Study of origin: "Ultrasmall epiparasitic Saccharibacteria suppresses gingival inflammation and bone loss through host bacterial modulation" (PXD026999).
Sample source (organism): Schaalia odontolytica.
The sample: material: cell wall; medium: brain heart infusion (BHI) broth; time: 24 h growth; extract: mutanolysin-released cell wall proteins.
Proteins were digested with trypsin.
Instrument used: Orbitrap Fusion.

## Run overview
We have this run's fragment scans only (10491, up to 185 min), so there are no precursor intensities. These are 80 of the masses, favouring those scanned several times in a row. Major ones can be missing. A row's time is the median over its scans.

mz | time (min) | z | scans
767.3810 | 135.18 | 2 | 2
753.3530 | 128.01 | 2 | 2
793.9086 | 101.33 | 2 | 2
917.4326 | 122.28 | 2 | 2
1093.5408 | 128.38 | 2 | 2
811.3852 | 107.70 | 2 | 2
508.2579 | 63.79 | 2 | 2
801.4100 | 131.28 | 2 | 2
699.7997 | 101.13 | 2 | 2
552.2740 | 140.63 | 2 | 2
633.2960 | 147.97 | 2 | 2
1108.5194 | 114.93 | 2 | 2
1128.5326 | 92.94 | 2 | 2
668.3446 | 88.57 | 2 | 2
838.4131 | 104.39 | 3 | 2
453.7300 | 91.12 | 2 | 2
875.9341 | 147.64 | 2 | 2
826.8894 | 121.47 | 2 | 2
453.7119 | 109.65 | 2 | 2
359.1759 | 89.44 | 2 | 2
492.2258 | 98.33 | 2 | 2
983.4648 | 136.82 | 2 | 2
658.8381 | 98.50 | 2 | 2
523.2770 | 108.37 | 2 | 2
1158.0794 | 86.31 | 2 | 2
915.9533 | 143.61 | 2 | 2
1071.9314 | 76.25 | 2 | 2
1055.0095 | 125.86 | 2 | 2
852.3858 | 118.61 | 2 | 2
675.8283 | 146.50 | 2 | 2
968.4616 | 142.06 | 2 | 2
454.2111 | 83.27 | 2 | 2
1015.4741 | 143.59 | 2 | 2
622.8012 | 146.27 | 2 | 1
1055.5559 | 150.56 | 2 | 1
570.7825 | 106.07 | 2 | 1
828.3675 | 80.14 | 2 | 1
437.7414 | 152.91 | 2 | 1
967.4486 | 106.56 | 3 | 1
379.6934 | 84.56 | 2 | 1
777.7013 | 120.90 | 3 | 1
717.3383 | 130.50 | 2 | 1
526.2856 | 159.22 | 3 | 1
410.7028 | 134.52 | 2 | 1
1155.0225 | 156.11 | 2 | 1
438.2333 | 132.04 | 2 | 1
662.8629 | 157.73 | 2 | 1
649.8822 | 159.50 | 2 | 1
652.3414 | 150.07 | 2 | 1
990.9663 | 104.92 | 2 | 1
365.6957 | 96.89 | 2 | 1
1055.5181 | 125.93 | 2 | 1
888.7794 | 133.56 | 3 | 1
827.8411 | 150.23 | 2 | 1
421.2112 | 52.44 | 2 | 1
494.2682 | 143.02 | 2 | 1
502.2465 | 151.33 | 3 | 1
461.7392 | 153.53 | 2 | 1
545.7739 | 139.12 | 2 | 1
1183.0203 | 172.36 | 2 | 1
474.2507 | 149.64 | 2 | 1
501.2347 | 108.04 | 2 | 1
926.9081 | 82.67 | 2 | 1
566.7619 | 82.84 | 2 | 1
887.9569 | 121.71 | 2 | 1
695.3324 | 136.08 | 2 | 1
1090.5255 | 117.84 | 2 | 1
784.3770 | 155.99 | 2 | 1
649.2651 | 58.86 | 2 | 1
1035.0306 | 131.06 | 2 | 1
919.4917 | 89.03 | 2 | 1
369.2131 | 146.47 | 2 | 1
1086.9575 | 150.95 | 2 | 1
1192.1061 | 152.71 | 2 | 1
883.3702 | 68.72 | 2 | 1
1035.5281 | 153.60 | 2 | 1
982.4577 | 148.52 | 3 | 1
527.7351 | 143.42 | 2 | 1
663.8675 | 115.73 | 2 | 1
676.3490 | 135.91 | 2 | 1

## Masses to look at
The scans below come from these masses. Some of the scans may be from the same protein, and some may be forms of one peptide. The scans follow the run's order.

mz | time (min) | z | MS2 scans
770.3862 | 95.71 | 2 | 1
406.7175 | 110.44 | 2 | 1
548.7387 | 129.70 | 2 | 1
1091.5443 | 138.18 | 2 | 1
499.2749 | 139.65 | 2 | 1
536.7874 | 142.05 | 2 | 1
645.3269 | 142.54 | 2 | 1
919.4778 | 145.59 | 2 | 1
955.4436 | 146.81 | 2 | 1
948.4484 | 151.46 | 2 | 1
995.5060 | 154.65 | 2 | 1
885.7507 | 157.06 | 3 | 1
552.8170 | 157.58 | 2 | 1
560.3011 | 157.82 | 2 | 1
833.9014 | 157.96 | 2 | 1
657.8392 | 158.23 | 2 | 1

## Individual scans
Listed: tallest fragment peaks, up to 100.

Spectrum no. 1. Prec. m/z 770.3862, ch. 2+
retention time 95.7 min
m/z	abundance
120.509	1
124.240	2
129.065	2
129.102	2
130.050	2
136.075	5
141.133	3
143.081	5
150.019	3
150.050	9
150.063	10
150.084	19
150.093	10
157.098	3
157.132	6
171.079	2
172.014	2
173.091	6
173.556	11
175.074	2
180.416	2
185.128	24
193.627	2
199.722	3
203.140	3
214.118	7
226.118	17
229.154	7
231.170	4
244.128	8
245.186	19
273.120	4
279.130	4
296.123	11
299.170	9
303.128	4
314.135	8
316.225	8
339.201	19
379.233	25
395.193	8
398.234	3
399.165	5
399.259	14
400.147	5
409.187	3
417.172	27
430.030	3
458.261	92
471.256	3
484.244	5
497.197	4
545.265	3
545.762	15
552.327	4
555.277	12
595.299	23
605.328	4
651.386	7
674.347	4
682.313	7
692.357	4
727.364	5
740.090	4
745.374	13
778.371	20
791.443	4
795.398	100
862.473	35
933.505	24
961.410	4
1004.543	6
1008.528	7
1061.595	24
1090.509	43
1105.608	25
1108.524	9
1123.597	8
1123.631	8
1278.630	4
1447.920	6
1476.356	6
Peaks accounted for: 173.091: y2-H2O, 214.118: int. AAA, 244.128: y3-H2O, 296.123: int. PES-H2O, 303.128: b4, 314.135: int. PES, 379.233: int. PPAL, 399.165: b5-H2O, 400.147: b5-NH3, 417.172: b5, 497.197: b6-NH3, 555.277: int. PESVAA, 605.328: int. PPALPE, 682.313: b8, 727.364: y8-H2O, 745.374: y8, 778.371: b9-NH3, 795.398: b9, 1008.528: y11-H2O, 1090.509: b12-H2O, 1108.524: b12, 1123.597: y12, 1278.630: b14
Assignment: SSGANPPALPESVAAAT
Estimated confidence: 90%
Source protein: Phosphoribosylaminoimidazole-succinocarboxamide synthase (purC, A0A0V8RYE4)

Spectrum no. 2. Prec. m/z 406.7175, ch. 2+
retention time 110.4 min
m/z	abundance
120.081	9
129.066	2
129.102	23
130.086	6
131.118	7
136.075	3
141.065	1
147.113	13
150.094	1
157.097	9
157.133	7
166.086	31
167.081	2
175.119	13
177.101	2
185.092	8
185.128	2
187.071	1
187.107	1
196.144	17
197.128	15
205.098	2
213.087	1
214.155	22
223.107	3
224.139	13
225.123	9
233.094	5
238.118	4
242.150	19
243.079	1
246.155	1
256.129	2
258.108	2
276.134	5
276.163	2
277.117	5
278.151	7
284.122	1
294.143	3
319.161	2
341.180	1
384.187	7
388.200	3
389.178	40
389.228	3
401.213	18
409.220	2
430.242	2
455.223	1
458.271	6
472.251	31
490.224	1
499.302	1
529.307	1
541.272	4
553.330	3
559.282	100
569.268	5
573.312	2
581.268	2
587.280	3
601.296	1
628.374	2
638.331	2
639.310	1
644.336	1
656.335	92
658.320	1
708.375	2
Peaks accounted for: 129.102: a2, 157.097: b2, 167.081: int. PS-H2O, 175.119: y1, 185.092: int. PS, 197.128: int. VP, 238.118: int. PSA-H2O, 256.129: int. PSA, 341.180: b4, 384.187: y3-NH3, 401.213: y3, 455.223: y4-NH3, 472.251: y4, 541.272: y5-H2O, 559.282: y5, 638.331: y6-H2O, 639.310: y6-NH3, 656.335: y6
Assignment: GVPSAPER
Estimated confidence: 99%
Source protein: ferredoxin--NADP(+) reductase (APY09_04595, A0A0V8S000)

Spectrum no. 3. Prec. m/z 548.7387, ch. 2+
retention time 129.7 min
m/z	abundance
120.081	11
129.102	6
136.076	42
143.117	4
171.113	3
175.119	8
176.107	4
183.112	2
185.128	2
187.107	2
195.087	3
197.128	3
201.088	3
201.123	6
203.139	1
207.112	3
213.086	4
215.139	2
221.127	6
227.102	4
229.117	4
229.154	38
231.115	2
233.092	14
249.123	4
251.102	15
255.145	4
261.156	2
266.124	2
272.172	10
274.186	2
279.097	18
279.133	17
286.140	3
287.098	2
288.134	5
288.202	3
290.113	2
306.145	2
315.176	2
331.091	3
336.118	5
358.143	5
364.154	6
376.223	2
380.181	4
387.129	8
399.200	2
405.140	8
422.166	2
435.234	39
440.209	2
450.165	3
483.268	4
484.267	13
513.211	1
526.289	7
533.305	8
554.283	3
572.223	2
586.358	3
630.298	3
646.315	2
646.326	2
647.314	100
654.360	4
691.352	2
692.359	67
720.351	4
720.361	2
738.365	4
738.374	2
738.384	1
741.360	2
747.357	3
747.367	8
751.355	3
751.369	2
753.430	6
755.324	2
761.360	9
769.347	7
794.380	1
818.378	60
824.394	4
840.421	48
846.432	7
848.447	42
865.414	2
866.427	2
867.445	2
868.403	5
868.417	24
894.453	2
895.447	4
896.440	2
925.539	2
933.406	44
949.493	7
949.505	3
Peaks accounted for: 136.076: immonium Y, 175.119: y1, 213.086: int. PD, 251.102: a2, 255.145: y2-NH3, 272.172: y2, 279.097: b2, 287.098: int. DGN, 336.118: b3, 422.166: a4, 435.234: y3, 450.165: b4, 647.314: y5, 761.360: y6, 818.378: y7, 933.406: y8
Assignment: YDGNPDYPR
Estimated confidence: 99%
Source protein: ferredoxin--NADP(+) reductase (APY09_04595, A0A0V8S000)

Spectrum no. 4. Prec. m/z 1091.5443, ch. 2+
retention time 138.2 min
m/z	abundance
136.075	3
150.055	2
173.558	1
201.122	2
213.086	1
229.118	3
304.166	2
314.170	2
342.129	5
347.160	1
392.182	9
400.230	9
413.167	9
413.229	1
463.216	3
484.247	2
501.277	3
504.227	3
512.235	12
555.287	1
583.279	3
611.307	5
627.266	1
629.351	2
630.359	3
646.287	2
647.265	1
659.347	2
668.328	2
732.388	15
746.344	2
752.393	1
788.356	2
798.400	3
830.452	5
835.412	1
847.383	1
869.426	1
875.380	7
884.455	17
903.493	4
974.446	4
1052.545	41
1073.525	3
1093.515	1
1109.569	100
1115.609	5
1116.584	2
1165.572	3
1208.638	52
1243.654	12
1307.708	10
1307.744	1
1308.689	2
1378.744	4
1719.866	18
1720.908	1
Peaks accounted for: 136.075: immonium Y, 201.122: a2, 213.086: int. PD, 229.118: b2, 342.129: int. PDE, 392.182: b3, 400.230: y4, 413.167: int. APDE, 463.216: b4, 484.247: y5-NH3, 501.277: y5, 512.235: int. PDEAV, 555.287: y12²⁺, 611.307: int. PDEAVV, 659.347: y7, 847.383: a8, 875.380: b8, 884.455: y9, 974.446: b9, 1052.545: y11, 1109.569: y12, 1208.638: y13, 1307.708: y14, 1378.744: y15, 1719.866: y18
Assignment: DIYAPDEAVVGPAPQSATPAGR
Estimated confidence: 99%
Source protein: Phosphoribosylaminoimidazole-succinocarboxamide synthase (purC, A0A0V8RYE4)

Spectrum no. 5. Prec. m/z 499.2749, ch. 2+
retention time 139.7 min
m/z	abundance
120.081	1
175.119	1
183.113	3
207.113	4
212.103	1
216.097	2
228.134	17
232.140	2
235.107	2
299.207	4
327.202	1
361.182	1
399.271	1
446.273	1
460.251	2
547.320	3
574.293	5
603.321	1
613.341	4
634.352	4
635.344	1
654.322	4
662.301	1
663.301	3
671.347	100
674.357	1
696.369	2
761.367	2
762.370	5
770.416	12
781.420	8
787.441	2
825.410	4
Peaks accounted for: 175.119: y1, 212.103: int. PN, 228.134: b3, 232.140: y2, 299.207: a4, 327.202: b4, 361.182: y3, 460.251: y4, 574.293: y5, 654.322: y6-NH3, 671.347: y6, 770.416: y7
Assignment: AGVVPNVEGR
Estimated confidence: 99%
Source protein: ferredoxin--NADP(+) reductase (APY09_04595, A0A0V8S000)

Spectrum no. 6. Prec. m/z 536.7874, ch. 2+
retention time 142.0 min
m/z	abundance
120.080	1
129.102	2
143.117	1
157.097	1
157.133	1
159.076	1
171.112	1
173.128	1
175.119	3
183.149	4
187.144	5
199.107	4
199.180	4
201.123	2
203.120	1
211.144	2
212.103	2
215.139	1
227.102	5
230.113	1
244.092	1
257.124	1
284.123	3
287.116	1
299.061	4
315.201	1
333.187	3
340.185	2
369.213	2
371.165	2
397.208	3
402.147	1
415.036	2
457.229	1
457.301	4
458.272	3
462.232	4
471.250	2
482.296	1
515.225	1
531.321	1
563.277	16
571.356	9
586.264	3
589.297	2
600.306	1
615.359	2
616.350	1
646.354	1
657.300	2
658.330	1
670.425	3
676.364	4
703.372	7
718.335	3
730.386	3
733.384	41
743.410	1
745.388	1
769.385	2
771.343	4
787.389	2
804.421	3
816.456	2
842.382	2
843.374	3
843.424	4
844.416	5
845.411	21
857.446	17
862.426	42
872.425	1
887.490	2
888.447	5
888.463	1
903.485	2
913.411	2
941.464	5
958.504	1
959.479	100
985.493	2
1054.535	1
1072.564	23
Peaks accounted for: 143.117: int. GL-CO, 159.076: int. AS, 171.112: int. GL, 175.119: y1, 183.149: a2, 187.144: int. LT-CO, 199.107: int. PE-CO, 211.144: b2, 215.139: int. LT, 227.102: int. PE, 284.123: int. PEG, 333.187: y3, 340.185: b3, 369.213: a4, 397.208: b4, 462.232: y4, 563.277: y5, 676.364: y6, 733.384: y7, 844.416: y8-H2O, 862.426: y8, 941.464: y9-H2O, 959.479: y9, 1072.564: prec
Assignment: LPEGLTEASR
Estimated confidence: 99%
Source protein: Phosphoribosylaminoimidazole-succinocarboxamide synthase (purC, A0A0V8RYE4)

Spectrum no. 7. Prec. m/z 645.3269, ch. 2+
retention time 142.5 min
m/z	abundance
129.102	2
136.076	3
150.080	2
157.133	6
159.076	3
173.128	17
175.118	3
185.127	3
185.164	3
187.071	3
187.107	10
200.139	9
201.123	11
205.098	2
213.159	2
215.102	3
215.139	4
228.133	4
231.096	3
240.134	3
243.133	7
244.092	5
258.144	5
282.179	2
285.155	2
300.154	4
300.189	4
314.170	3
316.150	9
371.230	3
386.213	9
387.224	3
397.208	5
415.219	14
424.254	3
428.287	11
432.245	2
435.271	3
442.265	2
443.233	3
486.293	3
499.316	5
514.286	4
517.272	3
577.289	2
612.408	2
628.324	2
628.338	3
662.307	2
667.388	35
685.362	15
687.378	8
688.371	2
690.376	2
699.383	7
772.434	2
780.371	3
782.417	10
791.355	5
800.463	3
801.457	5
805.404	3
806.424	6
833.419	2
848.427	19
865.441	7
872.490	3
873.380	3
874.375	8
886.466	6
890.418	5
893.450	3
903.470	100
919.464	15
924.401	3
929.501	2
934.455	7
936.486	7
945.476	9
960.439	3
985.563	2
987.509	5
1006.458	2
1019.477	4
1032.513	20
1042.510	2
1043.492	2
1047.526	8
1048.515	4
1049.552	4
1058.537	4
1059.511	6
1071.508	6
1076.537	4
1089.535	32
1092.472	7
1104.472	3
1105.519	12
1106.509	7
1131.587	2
Peaks accounted for: 136.076: immonium Y, 157.133: a2, 175.118: y1, 185.127: b2, 386.213: y4, 628.338: y6, 662.307: b7, 685.362: y7, 791.355: b8, 848.427: y8, 919.464: y9, 1048.515: y10, 1105.519: y11
Assignment: ALGEAYGELPGGR
Estimated confidence: 90%
Source protein: ferredoxin--NADP(+) reductase (APY09_04595, A0A0V8S000)

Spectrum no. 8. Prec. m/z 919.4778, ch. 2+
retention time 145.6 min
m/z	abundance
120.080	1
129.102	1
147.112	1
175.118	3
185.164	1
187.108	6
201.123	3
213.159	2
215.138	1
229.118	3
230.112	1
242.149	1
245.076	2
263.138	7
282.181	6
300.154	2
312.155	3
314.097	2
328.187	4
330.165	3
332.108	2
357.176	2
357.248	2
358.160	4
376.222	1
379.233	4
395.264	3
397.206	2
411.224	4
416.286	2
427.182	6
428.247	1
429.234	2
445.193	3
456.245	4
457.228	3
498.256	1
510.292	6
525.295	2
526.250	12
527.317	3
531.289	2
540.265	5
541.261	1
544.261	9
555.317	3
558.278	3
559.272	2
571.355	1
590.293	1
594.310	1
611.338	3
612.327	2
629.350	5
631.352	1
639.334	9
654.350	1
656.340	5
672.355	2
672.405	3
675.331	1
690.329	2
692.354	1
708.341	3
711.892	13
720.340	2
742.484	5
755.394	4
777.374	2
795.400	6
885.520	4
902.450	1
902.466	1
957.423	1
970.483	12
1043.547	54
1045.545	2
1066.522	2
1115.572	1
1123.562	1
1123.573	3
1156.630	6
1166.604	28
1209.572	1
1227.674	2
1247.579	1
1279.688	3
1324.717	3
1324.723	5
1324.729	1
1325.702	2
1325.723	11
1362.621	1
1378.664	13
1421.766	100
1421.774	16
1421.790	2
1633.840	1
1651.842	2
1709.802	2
Relative to scan 1, this peptide measures about 298.18 Da heavier. The peaks in common include that scan's b9. Shifted by that mass: scan 1's y8 to 1043.547 (y11 here), y12 to 1421.774 (y15 here).
Peaks accounted for: 175.118: y1, 631.352: y7, 654.350: y14-NH3²⁺, 795.400: b9, 1043.547: y11, 1156.630: y12, 1227.674: y13, 1324.723: y14, 1421.774: y15
Assignment: SSGANPPALPESVAAATAAR
Estimated confidence: 70%
Could also be: TDLTQIPVPNEGPITDK, 10%
Source protein: Phosphoribosylaminoimidazole-succinocarboxamide synthase (purC, A0A0V8RYE4), if the peptide is right

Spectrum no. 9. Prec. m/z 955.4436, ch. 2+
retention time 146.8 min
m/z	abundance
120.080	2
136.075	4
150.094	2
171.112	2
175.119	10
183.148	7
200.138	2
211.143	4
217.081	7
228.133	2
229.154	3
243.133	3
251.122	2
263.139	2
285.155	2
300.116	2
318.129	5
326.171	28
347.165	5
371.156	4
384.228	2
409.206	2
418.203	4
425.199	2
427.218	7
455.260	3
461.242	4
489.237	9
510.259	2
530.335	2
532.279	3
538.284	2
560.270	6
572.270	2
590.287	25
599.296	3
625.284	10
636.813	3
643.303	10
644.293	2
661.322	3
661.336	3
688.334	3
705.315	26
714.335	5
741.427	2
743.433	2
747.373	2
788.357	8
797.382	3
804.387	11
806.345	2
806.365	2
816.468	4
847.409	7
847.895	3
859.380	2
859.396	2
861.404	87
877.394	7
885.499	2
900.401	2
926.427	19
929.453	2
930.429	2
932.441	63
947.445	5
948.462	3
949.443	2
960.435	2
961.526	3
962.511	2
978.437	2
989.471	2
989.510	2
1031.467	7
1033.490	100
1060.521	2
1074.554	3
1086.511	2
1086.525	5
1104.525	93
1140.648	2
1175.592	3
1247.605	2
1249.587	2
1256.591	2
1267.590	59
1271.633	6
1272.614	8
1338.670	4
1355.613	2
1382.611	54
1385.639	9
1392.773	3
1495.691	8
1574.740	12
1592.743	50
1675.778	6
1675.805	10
Peaks accounted for: 136.075: immonium Y, 175.119: y1, 183.148: int. PL-CO, 211.143: int. PL, 217.081: b2, 228.133: int. AGV, 300.116: b3-H2O, 318.129: b3, 326.171: int. PLD, 347.165: y3, 418.203: y4, 427.218: int. DTPL, 489.237: y5, 510.259: b5-H2O, 560.270: int. PLDYA, 572.270: y6-H2O, 590.287: y6, 625.284: b6-H2O, 661.322: int. PLDYAT, 705.315: y7, 804.387: y8, 806.365: b7, 847.409: y17²⁺, 859.380: b8-H2O, 861.404: y9, 877.394: b8, 932.441: y10, 960.435: b9-H2O, 978.437: b9, 1031.467: b10-H2O, 1033.490: y11, 1086.511: y12-H2O, 1104.525: y12, 1249.587: y13-H2O, 1267.590: y13, 1382.611: y14, 1495.691: y15, 1574.740: y16-H2O, 1592.743: y16, 1675.805: y17-H2O
Assignment: TDTPLDYATAGVDTAAGDR
Estimated confidence: 99%
Source protein: Phosphoribosylformylglycinamidine cyclo-ligase (purM, A0A2X0TZW5)

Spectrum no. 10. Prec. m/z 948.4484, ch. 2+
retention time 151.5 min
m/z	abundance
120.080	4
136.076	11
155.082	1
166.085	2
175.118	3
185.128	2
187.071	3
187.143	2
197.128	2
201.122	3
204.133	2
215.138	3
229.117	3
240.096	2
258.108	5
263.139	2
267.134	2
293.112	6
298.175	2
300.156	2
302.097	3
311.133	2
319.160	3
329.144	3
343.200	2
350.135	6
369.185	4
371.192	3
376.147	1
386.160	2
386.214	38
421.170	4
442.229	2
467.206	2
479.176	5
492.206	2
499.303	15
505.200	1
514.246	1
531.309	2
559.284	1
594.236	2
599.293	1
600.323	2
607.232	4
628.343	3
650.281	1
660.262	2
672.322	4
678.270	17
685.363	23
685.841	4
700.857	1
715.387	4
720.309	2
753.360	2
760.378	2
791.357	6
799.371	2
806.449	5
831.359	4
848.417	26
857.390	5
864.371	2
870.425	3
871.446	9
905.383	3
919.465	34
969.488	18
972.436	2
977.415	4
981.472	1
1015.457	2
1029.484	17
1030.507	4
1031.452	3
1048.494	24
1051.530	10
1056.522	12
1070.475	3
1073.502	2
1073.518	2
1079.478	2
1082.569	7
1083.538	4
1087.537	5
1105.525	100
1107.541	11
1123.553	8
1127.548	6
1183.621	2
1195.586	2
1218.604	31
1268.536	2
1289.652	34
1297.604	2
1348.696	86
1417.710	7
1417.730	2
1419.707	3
Compared with scan 7, the neutral mass is about 606.24 Da heavier. The peaks in common include that scan's y1, y4, y6, y7, y8, y9, y10 and y11. Shifted by that mass: scan 7's b2 to 791.357 (b7 here), b7 to 1268.536 (b12 here).
Peaks accounted for: 136.076: immonium Y, 155.082: int. PG, 175.118: y1, 185.128: int. AL, 187.071: b2, 240.096: int. EQ-H2O, 258.108: int. EQ, 293.112: int. YE, 300.156: int. LGE, 311.133: int. EQA-H2O, 329.144: int. EQA, 350.135: b3, 369.185: y4-NH3, 371.192: int. ALGE, 386.214: y4, 421.170: int. YEQ, 442.229: int. EQAL, 479.176: b4, 492.206: int. AYEQ, 499.303: y5, 607.232: b5, 628.343: y6, 650.281: a6, 660.262: b6-H2O, 678.270: b6, 685.363: y7, 700.857: y14-NH3²⁺, 791.357: b7, 831.359: b8-NH3, 848.417: y8, 919.465: y9, 977.415: b9, 1030.507: y10-H2O, 1048.494: y10, 1105.525: y11, 1218.604: y12, 1268.536: b12, 1289.652: y13, 1417.710: y14
Assignment: DAYEQALGEAYGELPGGR
Estimated confidence: 99%
Source protein: ferredoxin--NADP(+) reductase (APY09_04595, A0A0V8S000)

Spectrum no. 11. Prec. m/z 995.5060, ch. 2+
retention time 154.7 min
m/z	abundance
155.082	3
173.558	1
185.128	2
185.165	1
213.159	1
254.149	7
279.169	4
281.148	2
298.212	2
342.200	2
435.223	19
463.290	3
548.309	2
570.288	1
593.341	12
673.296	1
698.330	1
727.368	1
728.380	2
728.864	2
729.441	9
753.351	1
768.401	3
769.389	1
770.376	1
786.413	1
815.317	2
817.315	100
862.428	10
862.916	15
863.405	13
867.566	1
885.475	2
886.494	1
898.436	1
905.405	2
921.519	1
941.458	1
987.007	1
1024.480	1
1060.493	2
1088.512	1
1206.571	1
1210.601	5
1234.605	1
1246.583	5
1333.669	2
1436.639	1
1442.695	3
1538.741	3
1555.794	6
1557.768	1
Peaks accounted for: 185.165: a2, 213.159: b2, 281.148: y2, 342.200: b3, 435.223: y4, 548.309: y5, 698.330: b7-H2O, 769.389: b15-H2O²⁺, 941.458: b9-H2O, 987.007: prec-NH3²⁺, 1088.512: b10, 1246.583: b12, 1442.695: b14, 1538.741: b15-NH3, 1555.794: b15
Assignment: VIEGDTTKDESAPVIPGVY
Estimated confidence: 90%
Source protein: ferredoxin--NADP(+) reductase (APY09_04595, A0A0V8S000)

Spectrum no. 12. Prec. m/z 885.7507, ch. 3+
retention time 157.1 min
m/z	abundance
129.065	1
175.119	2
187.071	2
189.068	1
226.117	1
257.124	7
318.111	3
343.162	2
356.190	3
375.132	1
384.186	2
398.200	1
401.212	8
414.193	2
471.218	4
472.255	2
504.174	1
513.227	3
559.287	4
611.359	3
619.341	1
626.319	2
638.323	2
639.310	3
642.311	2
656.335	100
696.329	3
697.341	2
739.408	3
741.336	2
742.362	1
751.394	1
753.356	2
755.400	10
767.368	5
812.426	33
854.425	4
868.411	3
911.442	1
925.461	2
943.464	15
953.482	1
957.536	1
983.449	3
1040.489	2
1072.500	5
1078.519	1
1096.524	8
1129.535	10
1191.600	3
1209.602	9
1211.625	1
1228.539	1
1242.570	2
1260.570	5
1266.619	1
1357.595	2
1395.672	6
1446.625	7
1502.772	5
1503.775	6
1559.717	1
Against scan 2, this peptide measures about 1842.81 Da heavier. The peaks in common include scan 2's y1, y3, y4, y5 and y6.
Peaks accounted for: 129.065: b2, 175.119: y1, 187.071: int. GE, 189.068: int. MG, 226.117: int. PQ, 257.124: b3, 318.111: int. GEM, 343.162: int. QVD, 356.190: b4, 375.132: int. GEMG, 384.186: y3-NH3, 398.200: y8-NH3²⁺, 401.212: y3, 471.218: b5, 472.255: y4, 513.227: int. PQATD, 559.287: y5, 638.323: y6-H2O, 639.310: y6-NH3, 656.335: y6, 696.329: b7, 755.400: y7, 767.368: b8, 812.426: y8, 868.411: b9, 925.461: y9-H2O, 943.464: y9, 983.449: b10, 1072.500: y10, 1078.519: b11-H2O, 1096.524: b11, 1129.535: y11, 1191.600: b12-H2O, 1209.602: b12, 1242.570: y12-H2O, 1260.570: y12, 1266.619: b13, 1395.672: b14, 1446.625: y14, 1559.717: y15
Assignment: GAQVDPQATDLIGEMGEMGVPSAPER
Estimated confidence: 99%
Source protein: ferredoxin--NADP(+) reductase (APY09_04595, A0A0V8S000)

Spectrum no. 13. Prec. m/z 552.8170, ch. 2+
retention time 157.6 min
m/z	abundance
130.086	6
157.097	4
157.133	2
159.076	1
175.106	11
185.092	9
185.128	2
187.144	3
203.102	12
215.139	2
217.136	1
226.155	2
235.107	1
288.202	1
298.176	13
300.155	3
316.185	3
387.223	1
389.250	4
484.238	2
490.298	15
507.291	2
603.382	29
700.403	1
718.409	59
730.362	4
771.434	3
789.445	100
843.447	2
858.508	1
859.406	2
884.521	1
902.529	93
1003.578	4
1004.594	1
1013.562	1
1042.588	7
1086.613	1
Peaks accounted for: 157.133: int. LA-CO, 175.106: a2, 185.092: b2-H2O, 185.128: int. LA, 187.144: int. TL-CO, 203.102: b2, 215.139: int. TL, 288.202: y2, 298.176: b3-H2O, 300.155: int. LAD, 316.185: b3, 387.223: b4, 389.250: y3, 484.238: b5-H2O, 490.298: y4, 603.382: y5, 700.403: y6-H2O, 718.409: y6, 771.434: y7-H2O, 789.445: y7, 884.521: y8-H2O, 902.529: y8, 1003.578: y9
Assignment: TTLADLTTLR
Estimated confidence: 99%
Source protein: UDP-N-acetylenolpyruvoylglucosamine reductase (murB, A0A2I1I248)

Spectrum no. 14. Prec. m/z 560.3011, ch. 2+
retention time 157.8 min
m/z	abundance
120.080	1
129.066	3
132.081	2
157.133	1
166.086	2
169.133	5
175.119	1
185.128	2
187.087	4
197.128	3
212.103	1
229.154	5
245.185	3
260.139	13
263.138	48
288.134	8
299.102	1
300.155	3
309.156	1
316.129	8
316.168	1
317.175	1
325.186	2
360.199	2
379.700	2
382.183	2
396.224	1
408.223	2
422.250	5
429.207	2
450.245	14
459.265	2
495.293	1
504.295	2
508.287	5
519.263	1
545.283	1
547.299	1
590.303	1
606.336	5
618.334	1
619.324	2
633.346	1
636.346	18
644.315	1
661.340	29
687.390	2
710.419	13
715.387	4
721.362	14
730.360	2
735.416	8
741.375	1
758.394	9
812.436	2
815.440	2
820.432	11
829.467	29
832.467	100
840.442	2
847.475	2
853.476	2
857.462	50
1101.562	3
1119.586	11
Peaks accounted for: 175.119: y1, 260.139: a2, 288.134: b2, 325.186: int. PVQ, 396.224: int. PVQA, 408.223: y7-NH3²⁺, 495.293: int. PVQAV, 508.287: y4, 619.324: y5-NH3, 636.346: y5, 735.416: y6, 815.440: y7-NH3, 832.467: y7, 1119.586: prec
Assignment: TWPVQAVYR
Estimated confidence: 99%
Source protein: ferredoxin--NADP(+) reductase (APY09_04595, A0A0V8S000)

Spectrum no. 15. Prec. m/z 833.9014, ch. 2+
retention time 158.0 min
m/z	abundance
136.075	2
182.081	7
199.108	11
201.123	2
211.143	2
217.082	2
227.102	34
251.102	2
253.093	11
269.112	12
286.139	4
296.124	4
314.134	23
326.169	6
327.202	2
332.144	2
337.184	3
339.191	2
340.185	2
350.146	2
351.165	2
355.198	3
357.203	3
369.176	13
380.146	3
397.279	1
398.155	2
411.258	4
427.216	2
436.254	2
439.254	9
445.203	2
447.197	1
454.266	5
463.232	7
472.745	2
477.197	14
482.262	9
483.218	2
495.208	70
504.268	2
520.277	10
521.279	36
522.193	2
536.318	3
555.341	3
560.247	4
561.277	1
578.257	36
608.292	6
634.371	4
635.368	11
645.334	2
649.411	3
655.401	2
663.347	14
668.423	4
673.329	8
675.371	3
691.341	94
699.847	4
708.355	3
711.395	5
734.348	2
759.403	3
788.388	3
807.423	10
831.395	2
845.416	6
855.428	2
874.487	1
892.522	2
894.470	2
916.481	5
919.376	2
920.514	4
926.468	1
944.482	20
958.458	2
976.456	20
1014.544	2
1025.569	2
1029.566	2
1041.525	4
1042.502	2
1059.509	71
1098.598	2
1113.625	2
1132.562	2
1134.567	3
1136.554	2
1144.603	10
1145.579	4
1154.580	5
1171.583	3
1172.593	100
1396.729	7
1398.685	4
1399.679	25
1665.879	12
Peaks accounted for: 136.075: immonium Y, 182.081: y1, 199.108: int. PE-CO, 211.143: int. PL, 217.082: int. ES, 227.102: int. PE, 251.102: y2-H2O, 253.093: b2, 269.112: y2, 296.124: int. PES-H2O, 314.134: int. PES, 326.169: int. PLD, 340.185: int. LPE, 350.146: b3, 369.176: int. PGVD, 380.146: y3-H2O, 398.155: y3, 427.216: int. LPES, 439.254: int. PLDI, 463.232: b4, 472.745: b9²⁺, 477.197: y4-H2O, 482.262: int. PGVDL, 495.208: y4, 560.247: b5-H2O, 578.257: b5, 608.292: y5, 663.347: a6, 673.329: b6-H2O, 691.341: b6, 699.847: b13²⁺, 788.388: b7, 845.416: b8, 926.468: b9-H2O, 944.482: b9, 958.458: y9-H2O, 976.456: y9, 1059.509: b10, 1144.603: a11, 1154.580: b11-H2O, 1172.593: b11, 1398.685: b13
Assignment: DHPLDIPGVDLPESY
Estimated confidence: 99%
Source protein: ferredoxin--NADP(+) reductase (APY09_04595, A0A0V8S000)

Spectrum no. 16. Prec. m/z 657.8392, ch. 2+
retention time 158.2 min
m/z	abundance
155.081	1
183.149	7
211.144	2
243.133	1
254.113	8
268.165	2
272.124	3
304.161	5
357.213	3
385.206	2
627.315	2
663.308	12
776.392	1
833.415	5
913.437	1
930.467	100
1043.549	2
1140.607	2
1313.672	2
Peaks accounted for: 155.081: int. PG, 183.149: int. PI-CO, 211.144: int. PI, 254.113: b3-H2O, 268.165: int. IPG, 272.124: b3, 304.161: y2, 357.213: a4, 385.206: b4, 627.315: int. PGLPFD, 663.308: y5, 776.392: y6, 833.415: y7, 913.437: y8-NH3, 930.467: y8, 1043.549: y9, 1140.607: y10
Assignment: SSPIPGLPFDER
Estimated confidence: 99%
Source protein: ferredoxin--NADP(+) reductase (APY09_04595, A0A0V8S000)

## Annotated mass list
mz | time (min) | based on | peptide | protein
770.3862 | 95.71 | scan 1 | SSGANPPALPESVAAAT | purC
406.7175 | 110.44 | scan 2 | GVPSAPER | ferredoxin--NADP(+) reductase (A0A0V8S000)
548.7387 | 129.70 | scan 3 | YDGNPDYPR | ferredoxin--NADP(+) reductase (A0A0V8S000)
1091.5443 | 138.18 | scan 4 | DIYAPDEAVVGPAPQSATPAGR | purC
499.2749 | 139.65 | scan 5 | AGVVPNVEGR | ferredoxin--NADP(+) reductase (A0A0V8S000)
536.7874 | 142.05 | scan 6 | LPEGLTEASR | purC
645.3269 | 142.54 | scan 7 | ALGEAYGELPGGR | ferredoxin--NADP(+) reductase (A0A0V8S000)
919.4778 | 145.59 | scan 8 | SSGANPPALPESVAAATAAR (uncertain) | purC, if the peptide is right
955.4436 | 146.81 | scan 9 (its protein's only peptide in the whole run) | TDTPLDYATAGVDTAAGDR | purM (rests on one peptide)
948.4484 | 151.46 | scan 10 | DAYEQALGEAYGELPGGR | ferredoxin--NADP(+) reductase (A0A0V8S000)
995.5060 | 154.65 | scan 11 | VIEGDTTKDESAPVIPGVY | ferredoxin--NADP(+) reductase (A0A0V8S000)
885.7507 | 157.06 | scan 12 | GAQVDPQATDLIGEMGEMGVPSAPER | ferredoxin--NADP(+) reductase (A0A0V8S000)
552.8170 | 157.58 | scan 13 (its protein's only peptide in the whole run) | TTLADLTTLR | murB (rests on one peptide)
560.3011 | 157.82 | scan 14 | TWPVQAVYR | ferredoxin--NADP(+) reductase (A0A0V8S000)
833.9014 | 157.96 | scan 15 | DHPLDIPGVDLPESY | ferredoxin--NADP(+) reductase (A0A0V8S000)
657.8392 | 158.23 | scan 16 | SSPIPGLPFDER | ferredoxin--NADP(+) reductase (A0A0V8S000)

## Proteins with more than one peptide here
- Scans 1, 4 and 6: 3 peptides of Phosphoribosylaminoimidazole-succinocarboxamide synthase (purC, A0A0V8RYE4). These scans cover residues 18-39, 166-175 and 299-315 of its 333 residues. Scan 8 may belong here too.
- Scans 2, 3, 5, 7, 10, 11, 12, 14, 15 and 16: 10 peptides of ferredoxin--NADP(+) reductase (APY09_04595, A0A0V8S000). These scans cover residues 104-118, 127-135, 307-315, 321-361, 430-447 and 467-492 of its 503 residues.